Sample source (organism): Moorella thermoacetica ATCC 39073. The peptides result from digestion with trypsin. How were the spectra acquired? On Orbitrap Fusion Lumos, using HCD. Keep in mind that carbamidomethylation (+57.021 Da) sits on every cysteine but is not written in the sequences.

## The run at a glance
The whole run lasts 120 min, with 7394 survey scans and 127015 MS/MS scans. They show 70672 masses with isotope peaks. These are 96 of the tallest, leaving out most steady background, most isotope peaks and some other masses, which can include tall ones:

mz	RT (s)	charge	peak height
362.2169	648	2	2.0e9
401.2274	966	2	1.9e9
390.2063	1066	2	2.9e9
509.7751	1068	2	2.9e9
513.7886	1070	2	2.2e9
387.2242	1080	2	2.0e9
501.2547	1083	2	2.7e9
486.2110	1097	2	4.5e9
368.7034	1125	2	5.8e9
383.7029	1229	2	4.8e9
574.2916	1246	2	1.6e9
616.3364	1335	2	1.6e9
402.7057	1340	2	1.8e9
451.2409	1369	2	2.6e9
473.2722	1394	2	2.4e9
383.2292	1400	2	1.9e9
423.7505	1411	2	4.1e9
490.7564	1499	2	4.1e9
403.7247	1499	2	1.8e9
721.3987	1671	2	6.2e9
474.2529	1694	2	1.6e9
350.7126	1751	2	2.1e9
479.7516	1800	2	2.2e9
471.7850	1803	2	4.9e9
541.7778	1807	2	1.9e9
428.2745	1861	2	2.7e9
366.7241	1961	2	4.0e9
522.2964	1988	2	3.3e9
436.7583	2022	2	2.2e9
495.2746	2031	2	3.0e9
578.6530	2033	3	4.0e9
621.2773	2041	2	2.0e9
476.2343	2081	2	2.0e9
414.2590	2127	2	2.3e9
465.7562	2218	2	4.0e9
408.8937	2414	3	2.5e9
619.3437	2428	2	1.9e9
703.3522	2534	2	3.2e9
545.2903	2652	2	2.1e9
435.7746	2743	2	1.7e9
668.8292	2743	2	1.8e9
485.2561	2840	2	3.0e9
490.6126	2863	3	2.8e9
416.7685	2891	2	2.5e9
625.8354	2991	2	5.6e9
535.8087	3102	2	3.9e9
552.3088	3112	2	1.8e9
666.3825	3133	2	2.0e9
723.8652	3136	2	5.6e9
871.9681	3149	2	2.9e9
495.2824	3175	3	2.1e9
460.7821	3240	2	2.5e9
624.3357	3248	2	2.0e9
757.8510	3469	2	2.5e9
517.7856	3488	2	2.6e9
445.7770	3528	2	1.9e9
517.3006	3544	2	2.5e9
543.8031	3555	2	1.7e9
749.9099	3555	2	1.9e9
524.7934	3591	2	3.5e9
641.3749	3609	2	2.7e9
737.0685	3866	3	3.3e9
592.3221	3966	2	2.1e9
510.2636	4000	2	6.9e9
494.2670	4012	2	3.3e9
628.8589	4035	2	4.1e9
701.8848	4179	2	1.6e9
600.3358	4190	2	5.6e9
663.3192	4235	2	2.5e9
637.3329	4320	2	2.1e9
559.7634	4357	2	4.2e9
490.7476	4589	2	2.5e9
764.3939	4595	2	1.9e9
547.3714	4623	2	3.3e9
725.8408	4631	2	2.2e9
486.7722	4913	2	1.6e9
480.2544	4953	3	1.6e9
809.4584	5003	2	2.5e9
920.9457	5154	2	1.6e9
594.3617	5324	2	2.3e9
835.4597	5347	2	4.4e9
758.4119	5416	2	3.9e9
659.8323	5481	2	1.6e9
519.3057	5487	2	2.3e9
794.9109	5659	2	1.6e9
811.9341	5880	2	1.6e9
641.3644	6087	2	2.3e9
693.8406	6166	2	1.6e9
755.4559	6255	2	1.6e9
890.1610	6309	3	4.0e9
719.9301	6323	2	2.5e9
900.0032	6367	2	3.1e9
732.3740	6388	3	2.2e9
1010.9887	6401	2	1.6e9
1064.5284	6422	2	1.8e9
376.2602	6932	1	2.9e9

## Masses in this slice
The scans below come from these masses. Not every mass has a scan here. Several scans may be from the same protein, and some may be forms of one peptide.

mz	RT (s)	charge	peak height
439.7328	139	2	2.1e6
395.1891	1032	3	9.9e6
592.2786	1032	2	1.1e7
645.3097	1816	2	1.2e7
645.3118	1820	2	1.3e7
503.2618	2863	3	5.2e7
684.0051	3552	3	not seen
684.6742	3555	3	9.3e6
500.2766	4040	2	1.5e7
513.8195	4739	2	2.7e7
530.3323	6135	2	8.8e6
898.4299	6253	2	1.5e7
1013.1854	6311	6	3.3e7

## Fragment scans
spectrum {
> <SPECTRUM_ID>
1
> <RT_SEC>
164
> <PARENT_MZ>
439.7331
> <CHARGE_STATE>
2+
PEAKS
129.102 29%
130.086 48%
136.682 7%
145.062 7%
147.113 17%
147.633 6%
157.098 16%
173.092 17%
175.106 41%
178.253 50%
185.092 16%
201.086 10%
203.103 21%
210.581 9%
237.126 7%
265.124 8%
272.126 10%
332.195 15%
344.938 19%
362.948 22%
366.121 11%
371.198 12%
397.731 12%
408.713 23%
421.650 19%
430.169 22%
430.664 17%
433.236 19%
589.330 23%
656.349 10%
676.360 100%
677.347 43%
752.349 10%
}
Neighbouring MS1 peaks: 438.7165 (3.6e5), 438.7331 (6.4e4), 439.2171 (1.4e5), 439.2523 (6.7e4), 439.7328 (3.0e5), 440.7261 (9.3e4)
Call: TTSGVTGQK
Confidence: high, 99%
Fragment assignments: 129.102 y1-H2O, 130.086 y1-NH3, 145.062 int SG, 147.113 y1, 157.098 int GV, 175.106 a2, 185.092 b2-H2O, 203.103 b2, 272.126 b3-H2O, 332.195 y3, 433.236 y4, 589.330 y6, 676.360 y7

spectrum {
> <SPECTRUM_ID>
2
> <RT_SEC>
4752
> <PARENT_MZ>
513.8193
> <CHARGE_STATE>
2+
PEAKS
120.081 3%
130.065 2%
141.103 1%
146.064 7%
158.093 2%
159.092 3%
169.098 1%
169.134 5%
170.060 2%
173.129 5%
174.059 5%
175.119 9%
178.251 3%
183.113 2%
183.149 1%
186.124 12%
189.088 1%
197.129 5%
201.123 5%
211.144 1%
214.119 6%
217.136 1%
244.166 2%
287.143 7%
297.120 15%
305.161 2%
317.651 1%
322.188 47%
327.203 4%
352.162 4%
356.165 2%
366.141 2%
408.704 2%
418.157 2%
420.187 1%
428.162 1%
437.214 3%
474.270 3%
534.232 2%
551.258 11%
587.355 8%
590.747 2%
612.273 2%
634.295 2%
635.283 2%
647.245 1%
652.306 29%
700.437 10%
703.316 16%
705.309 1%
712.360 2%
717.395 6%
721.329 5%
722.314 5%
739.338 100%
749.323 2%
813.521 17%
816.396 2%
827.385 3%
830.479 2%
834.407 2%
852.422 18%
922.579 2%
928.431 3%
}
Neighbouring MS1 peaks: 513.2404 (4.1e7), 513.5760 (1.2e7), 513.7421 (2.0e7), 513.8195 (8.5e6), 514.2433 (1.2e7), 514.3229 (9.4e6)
Call: NVLLIALDR
Confidence: high, 99%
Fragment assignments: 158.093 y1-NH3, 175.119 y1, 186.124 a2, 214.119 b2, 327.203 b3, 474.270 y4, 587.355 y5, 700.437 y6, 813.521 y7

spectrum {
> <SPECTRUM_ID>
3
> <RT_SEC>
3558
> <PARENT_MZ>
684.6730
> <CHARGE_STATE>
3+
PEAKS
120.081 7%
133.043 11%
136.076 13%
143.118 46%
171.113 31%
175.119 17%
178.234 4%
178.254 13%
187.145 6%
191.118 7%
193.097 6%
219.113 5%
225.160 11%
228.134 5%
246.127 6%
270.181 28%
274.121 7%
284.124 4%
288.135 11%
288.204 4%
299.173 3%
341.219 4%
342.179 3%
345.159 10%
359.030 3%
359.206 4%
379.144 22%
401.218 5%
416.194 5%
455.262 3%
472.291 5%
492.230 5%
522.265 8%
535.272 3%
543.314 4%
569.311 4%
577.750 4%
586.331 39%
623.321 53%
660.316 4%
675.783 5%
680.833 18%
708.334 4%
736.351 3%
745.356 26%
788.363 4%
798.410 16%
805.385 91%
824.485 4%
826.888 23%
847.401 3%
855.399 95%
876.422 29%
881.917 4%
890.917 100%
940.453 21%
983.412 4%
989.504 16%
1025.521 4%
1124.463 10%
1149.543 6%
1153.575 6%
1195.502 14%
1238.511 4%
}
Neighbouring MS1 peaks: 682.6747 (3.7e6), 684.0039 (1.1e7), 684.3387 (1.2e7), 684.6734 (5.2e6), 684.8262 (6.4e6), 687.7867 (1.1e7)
Call: GLVAGYEDGSFRPDNPVTR picked at isotope +2
Confidence: high, 99%
Fragment assignments: 120.081 imm. F, 136.076 imm. Y, 143.118 a2, 171.113 b2, 175.119 y1, 228.134 y4-NH3++, 270.181 b3, 341.219 b4, 342.179 y6-H2O++, 455.262 y4-NH3, 472.291 y4, 586.331 y5, 623.321 y11++, 680.833 y12++, 736.351 y13-H2O++, 745.356 y13++, 798.410 y7, 826.888 y14++, 855.399 y15++, 881.917 y16-H2O++, 890.917 y16++, 940.453 y17++

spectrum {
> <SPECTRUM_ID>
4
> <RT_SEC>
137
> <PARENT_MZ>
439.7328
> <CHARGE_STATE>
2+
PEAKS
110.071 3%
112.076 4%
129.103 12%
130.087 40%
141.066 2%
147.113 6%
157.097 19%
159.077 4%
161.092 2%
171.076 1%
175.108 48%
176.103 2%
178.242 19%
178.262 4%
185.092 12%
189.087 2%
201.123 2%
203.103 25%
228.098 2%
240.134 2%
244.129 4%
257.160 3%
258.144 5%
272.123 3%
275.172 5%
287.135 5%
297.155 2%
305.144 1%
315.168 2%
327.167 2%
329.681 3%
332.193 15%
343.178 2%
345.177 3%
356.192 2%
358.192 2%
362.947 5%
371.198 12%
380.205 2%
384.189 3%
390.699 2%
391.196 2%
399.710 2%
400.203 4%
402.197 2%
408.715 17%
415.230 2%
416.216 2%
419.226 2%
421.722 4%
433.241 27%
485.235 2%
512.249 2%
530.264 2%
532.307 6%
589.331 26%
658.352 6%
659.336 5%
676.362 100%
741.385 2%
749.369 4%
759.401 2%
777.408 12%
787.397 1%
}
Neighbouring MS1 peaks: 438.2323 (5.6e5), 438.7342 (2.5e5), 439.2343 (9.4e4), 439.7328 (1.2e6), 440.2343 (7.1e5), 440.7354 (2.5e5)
The same precursor as scan 1 and at about the same time. The peaks in common include that scan's b2, y1, y3, y4, y6 and y7.
Call: TTSGVTGQK
Confidence: high, 99%
Fragment assignments: 129.103 y1-H2O, 130.087 y1-NH3, 141.066 int TG-H2O, 147.113 y1, 157.097 int GV, 159.077 int TG, 161.092 int TS-CO, 171.076 int TS-H2O, 175.108 a2, 185.092 b2-H2O, 189.087 int TS, 201.123 int VT, 203.103 b2, 244.129 int SGV, 257.160 y2-H2O, 258.144 y2-NH3, 272.123 b3-H2O, 275.172 y2, 287.135 int TGQ, 315.168 y3-NH3, 329.681 y7-H2O++, 332.193 y3, 345.177 int TSGV, 380.205 y8-H2O++, 415.230 y4-H2O, 416.216 y4-NH3, 433.241 y4, 532.307 y5, 589.331 y6, 658.352 y7-H2O, 659.336 y7-NH3, 676.362 y7, 759.401 y8-H2O, 777.408 y8

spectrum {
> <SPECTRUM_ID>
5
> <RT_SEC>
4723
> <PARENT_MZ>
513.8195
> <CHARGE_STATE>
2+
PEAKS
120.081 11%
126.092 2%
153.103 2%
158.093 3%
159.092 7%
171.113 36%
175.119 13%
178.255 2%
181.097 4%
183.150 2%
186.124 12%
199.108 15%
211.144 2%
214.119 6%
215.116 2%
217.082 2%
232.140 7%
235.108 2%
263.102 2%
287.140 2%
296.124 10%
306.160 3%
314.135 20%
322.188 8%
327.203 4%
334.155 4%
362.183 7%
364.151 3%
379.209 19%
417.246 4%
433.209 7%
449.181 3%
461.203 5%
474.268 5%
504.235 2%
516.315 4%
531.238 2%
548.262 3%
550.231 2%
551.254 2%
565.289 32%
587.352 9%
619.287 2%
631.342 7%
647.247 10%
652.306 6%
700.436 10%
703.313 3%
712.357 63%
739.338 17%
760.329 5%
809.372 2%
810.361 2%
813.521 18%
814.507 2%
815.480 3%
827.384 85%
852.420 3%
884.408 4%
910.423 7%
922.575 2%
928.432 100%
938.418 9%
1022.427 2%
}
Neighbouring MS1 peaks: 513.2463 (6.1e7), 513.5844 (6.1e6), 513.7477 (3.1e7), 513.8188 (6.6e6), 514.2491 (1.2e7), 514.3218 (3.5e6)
The same precursor as scan 2 and at about the same time. The peaks in common include that scan's b2, b3, y1, y4, y5, y6 and y7.
Call: NVLLIALDR
Confidence: fairly high, 90%
Fragment assignments: 158.093 y1-NH3, 175.119 y1, 186.124 a2, 214.119 b2, 327.203 b3, 474.268 y4, 587.352 y5, 700.436 y6, 813.521 y7

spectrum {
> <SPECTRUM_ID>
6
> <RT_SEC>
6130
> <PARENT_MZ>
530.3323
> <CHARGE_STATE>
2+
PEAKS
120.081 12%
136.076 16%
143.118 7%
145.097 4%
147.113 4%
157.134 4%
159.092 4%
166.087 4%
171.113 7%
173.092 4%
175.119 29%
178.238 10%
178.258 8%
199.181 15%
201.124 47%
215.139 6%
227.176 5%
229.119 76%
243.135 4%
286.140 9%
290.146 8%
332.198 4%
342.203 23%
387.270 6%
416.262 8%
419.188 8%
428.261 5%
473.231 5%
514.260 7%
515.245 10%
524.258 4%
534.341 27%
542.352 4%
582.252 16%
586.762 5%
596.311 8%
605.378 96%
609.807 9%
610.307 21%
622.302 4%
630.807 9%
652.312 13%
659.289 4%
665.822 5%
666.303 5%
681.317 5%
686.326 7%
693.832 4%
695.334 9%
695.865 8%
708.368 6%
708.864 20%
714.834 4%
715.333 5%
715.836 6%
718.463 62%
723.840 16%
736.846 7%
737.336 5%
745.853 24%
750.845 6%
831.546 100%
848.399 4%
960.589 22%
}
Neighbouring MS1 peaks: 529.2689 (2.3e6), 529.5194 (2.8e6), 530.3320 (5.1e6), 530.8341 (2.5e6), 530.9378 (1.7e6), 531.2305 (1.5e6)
Call: VELIAFLVR
Confidence: high, 99%
Fragment assignments: 120.081 imm. F, 175.119 y1, 199.181 int LI-CO, 201.124 a2, 215.139 int EL-CO, 227.176 int LI, 229.119 b2, 243.135 int EL, 332.198 int IAF, 342.203 b3, 387.270 y3, 534.341 y4, 605.378 y5, 718.463 y6, 831.546 y7, 960.589 y8

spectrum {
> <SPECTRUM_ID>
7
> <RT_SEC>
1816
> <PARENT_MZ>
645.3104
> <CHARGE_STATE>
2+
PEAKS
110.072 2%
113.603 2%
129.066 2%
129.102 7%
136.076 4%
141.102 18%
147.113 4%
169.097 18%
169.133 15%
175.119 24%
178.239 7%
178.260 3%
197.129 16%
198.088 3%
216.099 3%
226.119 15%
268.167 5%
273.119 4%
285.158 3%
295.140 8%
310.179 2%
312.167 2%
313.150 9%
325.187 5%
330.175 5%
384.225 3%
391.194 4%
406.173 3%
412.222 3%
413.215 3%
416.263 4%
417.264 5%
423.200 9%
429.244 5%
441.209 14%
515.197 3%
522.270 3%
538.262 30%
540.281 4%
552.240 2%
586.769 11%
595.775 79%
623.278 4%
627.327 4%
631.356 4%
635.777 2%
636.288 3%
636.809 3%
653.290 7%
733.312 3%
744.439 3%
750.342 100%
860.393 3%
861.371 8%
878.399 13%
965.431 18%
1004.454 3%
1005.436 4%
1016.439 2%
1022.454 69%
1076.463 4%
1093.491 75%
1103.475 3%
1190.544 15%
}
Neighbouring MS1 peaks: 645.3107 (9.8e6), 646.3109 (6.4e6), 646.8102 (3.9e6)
Call: VPAGSQPDFTDR
Confidence: high, 99%
Fragment assignments: 129.066 int AG, 141.102 int PA-CO, 169.097 int PA, 169.133 a2, 175.119 y1, 197.129 b2, 198.088 int SQ-H2O, 216.099 int SQ, 226.119 int QP, 268.167 b3, 273.119 y2-NH3, 295.140 int SQP-H2O, 313.150 int SQP, 325.187 b4, 384.225 a5, 391.194 y3, 412.222 b5, 441.209 int PAGSQ, 522.270 b6-H2O, 538.262 y4, 540.281 b6, 586.769 y11-H2O++, 595.775 y11++, 653.290 y5, 733.312 y6-NH3, 750.342 y6, 860.393 y7-H2O, 861.371 y7-NH3, 878.399 y7, 965.431 y8, 1005.436 y9-NH3, 1022.454 y9, 1076.463 y10-NH3, 1093.491 y10, 1190.544 y11

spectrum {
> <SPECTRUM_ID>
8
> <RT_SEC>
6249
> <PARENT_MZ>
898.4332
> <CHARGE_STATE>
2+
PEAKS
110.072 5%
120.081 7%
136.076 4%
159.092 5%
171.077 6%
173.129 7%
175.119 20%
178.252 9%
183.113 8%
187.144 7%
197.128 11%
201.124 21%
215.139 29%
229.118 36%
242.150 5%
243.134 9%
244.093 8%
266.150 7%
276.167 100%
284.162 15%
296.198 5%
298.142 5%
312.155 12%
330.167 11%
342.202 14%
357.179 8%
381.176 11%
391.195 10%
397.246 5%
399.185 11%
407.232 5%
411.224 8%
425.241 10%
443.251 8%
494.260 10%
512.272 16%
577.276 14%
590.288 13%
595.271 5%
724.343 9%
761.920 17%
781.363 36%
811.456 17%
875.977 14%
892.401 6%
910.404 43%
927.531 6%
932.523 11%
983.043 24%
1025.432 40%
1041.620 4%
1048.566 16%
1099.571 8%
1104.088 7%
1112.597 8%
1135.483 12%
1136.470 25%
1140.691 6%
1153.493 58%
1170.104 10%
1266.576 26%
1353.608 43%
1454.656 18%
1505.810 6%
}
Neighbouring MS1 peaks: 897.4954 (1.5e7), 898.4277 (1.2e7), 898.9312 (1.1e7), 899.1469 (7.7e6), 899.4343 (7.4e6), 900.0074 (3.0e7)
Call: LDLTSIQDEGFWDTR
Confidence: high, 99%
Fragment assignments: 120.081 imm. F, 159.092 imm. W, 175.119 y1, 187.144 int LT-CO, 197.128 int LT-H2O, 201.124 a2, 215.139 int LT, 229.118 b2, 242.150 int IQ, 244.093 int QD, 276.167 y2, 312.155 int DLT-H2O, 330.167 int DLT, 342.202 b3, 357.179 int IQD, 391.195 y3, 425.241 b4-H2O, 443.251 b4, 512.272 b5-H2O, 577.276 y4, 724.343 y5, 781.363 y6, 892.401 y7-H2O, 910.404 y7, 1025.432 y8, 1135.483 y9-H2O, 1136.470 y9-NH3, 1153.493 y9, 1266.576 y10, 1353.608 y11, 1454.656 y12

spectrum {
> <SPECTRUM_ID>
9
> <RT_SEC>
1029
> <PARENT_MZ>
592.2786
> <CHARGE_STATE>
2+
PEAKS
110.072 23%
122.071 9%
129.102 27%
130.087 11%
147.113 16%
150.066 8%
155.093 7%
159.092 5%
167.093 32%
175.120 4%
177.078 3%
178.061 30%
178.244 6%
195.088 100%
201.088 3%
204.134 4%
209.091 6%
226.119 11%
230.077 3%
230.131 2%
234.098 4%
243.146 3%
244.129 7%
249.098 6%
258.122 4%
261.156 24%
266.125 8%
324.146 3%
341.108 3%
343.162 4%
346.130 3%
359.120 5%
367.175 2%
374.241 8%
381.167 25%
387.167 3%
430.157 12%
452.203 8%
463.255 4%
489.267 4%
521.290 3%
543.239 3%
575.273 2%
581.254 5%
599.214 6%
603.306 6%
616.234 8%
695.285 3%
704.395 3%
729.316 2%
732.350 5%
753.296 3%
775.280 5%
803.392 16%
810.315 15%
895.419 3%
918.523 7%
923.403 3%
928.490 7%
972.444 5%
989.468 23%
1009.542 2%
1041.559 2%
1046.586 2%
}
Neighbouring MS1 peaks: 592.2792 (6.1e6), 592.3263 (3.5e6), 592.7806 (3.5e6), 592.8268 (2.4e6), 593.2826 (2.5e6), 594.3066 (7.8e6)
Call: GHWAENDINK
Confidence: high, 99%
Fragment assignments: 110.072 imm. H, 129.102 y1-H2O, 130.087 y1-NH3, 147.113 y1, 159.092 imm. W, 167.093 a2, 177.078 b2-H2O, 195.088 b2, 201.088 int AE, 230.077 int ND, 230.131 int WA-CO, 243.146 y2-H2O, 244.129 y2-NH3, 258.122 int WA, 261.156 y2, 324.146 int HW, 341.108 int END-H2O, 343.162 int NDI, 359.120 int END, 374.241 y3, 381.167 b3, 387.167 int WAE, 430.157 int AEND, 452.203 b4, 489.267 y4, 581.254 b5, 603.306 y5, 695.285 b6, 732.350 y6, 803.392 y7, 810.315 b7, 923.403 b8, 972.444 y8-NH3, 989.468 y8
Probable co-eluting peptide: HQTLLGATGTGK/2 at m/z 592.33, with 204.134 y2, 266.125 b2, 367.175 b3, 704.395 y8, 918.523 y10, 1046.586 y11

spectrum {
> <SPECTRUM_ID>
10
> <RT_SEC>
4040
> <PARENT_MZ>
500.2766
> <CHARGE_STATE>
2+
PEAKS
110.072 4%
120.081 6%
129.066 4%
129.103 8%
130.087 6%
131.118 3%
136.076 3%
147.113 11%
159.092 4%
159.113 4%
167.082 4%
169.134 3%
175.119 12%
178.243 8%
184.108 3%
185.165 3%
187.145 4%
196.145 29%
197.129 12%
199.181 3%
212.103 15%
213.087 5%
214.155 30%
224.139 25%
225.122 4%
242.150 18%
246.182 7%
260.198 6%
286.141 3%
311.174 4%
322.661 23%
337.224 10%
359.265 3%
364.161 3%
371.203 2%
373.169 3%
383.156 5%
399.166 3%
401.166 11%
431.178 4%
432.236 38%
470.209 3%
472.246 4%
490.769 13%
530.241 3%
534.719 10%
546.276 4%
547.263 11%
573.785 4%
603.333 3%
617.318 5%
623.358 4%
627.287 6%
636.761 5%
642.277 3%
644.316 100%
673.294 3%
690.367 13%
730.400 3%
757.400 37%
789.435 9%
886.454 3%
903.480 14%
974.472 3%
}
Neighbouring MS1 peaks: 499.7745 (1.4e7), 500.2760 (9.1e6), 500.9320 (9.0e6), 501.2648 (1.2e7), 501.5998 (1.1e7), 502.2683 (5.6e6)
Call: QIIPDWAR picked at isotope +1
Confidence: high, 99%
Fragment assignments: 159.092 imm. W, 175.119 y1, 213.087 int PD, 214.155 a2, 224.139 b2-H2O, 225.122 b2-NH3, 242.150 b2, 322.661 y5++, 337.224 b3-H2O, 399.166 int PDW, 432.236 y3, 490.769 prec-H2O++, 530.241 y4-NH3, 547.263 y4, 627.287 y5-NH3, 644.316 y5, 757.400 y6

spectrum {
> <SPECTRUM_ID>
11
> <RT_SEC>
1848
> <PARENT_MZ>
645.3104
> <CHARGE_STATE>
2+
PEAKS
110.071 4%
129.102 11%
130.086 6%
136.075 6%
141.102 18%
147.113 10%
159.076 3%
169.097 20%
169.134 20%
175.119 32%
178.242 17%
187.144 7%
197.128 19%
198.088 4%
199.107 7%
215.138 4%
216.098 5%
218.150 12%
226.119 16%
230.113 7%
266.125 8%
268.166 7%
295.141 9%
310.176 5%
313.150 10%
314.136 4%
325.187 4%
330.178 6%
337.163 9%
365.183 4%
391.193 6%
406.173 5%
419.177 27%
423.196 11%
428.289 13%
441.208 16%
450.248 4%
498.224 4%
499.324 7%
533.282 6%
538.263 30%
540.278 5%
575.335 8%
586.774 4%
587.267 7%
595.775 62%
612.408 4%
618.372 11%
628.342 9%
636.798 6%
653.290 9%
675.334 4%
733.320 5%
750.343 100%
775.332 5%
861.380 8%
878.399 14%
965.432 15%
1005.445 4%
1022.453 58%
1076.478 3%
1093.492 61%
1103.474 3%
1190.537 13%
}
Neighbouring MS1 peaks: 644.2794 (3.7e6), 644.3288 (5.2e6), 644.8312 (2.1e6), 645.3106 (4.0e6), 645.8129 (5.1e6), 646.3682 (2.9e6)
The same precursor as scan 7. Recurring here: that scan's y5, y6, y7, y8, y9, y10, y11 and y11++.
Call: VPAGSQPDFTDR
Confidence: high, 99%
Fragment assignments: 141.102 int PA-CO, 169.097 int PA, 169.134 a2, 175.119 y1, 197.128 b2, 198.088 int SQ-H2O, 216.098 int SQ, 226.119 int QP, 268.166 b3, 295.141 int SQP-H2O, 313.150 int SQP, 325.187 b4, 391.193 y3, 441.208 int PAGSQ, 538.263 y4, 540.278 b6, 586.774 y11-H2O++, 587.267 y11-NH3++, 595.775 y11++, 636.798 prec-NH3++, 653.290 y5, 733.320 y6-NH3, 750.343 y6, 861.380 y7-NH3, 878.399 y7, 965.432 y8, 1022.453 y9, 1093.492 y10, 1190.537 y11

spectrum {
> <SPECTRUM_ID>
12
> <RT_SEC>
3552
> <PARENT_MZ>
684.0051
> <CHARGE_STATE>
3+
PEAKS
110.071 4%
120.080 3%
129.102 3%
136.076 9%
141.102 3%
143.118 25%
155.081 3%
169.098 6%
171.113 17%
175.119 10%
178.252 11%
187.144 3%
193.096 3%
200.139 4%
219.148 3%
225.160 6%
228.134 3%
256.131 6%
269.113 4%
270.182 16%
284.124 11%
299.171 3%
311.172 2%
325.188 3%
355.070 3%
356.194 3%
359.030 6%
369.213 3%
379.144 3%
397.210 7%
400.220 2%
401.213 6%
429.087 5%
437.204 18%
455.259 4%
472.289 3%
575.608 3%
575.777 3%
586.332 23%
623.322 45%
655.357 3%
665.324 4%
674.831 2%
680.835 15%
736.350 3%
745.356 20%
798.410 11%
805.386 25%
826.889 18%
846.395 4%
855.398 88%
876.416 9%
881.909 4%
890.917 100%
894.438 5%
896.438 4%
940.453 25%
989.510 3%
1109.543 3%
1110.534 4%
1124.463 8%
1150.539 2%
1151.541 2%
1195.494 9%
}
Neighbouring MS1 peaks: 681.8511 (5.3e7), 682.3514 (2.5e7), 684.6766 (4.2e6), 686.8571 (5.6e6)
Call: GLVAGYEDGSFRPDNPVTR
Confidence: high, 99%
Fragment assignments: 120.080 imm. F, 136.076 imm. Y, 143.118 a2, 171.113 b2, 175.119 y1, 228.134 y4-NH3++, 270.182 b3, 311.172 int NPV, 455.259 y4-NH3, 472.289 y4, 586.332 y5, 623.322 y11++, 680.835 y12++, 736.350 y13-H2O++, 745.356 y13++, 798.410 y7, 826.889 y14++, 846.395 y15-H2O++, 855.398 y15++, 881.909 y16-H2O++, 890.917 y16++, 940.453 y17++
Probable co-eluting peptide: AFCLAPGEYPSR/2 at m/z 684.32, with 379.144 b3, 805.386 y7, 876.416 y8, 989.510 y9

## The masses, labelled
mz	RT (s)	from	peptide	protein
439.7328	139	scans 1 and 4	TTSGVTGQK	Peptidase S8 and S53, subtilisin, kexin, sedolisin (Q2RFZ3)
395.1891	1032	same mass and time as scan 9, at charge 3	GHWAENDINK	Peptidase S8 and S53, subtilisin, kexin, sedolisin (Q2RFZ3)
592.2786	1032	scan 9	GHWAENDINK	Peptidase S8 and S53, subtilisin, kexin, sedolisin (Q2RFZ3)
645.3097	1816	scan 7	VPAGSQPDFTDR	Peptidase S8 and S53, subtilisin, kexin, sedolisin (Q2RFZ3)
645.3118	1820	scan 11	VPAGSQPDFTDR	Peptidase S8 and S53, subtilisin, kexin, sedolisin (Q2RFZ3)
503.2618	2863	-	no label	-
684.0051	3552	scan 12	GLVAGYEDGSFRPDNPVTR	Peptidase S8 and S53, subtilisin, kexin, sedolisin (Q2RFZ3)
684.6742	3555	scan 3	GLVAGYEDGSFRPDNPVTR picked at isotope +2	Peptidase S8 and S53, subtilisin, kexin, sedolisin (Q2RFZ3)
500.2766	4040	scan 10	QIIPDWAR picked at isotope +1	Peptidase S8 and S53, subtilisin, kexin, sedolisin (Q2RFZ3)
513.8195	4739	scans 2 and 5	NVLLIALDR	Peptidase S8 and S53, subtilisin, kexin, sedolisin (Q2RFZ3)
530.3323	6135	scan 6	VELIAFLVR	Peptidase S8 and S53, subtilisin, kexin, sedolisin (Q2RFZ3)
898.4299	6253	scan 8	LDLTSIQDEGFWDTR	Peptidase S8 and S53, subtilisin, kexin, sedolisin (Q2RFZ3)
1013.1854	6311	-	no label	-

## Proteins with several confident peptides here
- Scans 1, 2, 3, 4, 5, 6, 7, 8, 9, 10, 11 and 12: 8 peptides of Peptidase S8 and S53, subtilisin, kexin, sedolisin (Moth_2364, Q2RFZ3). These scans cover residues 992-1034, 1039-1066 and 1072-1091 of its 1234 residues.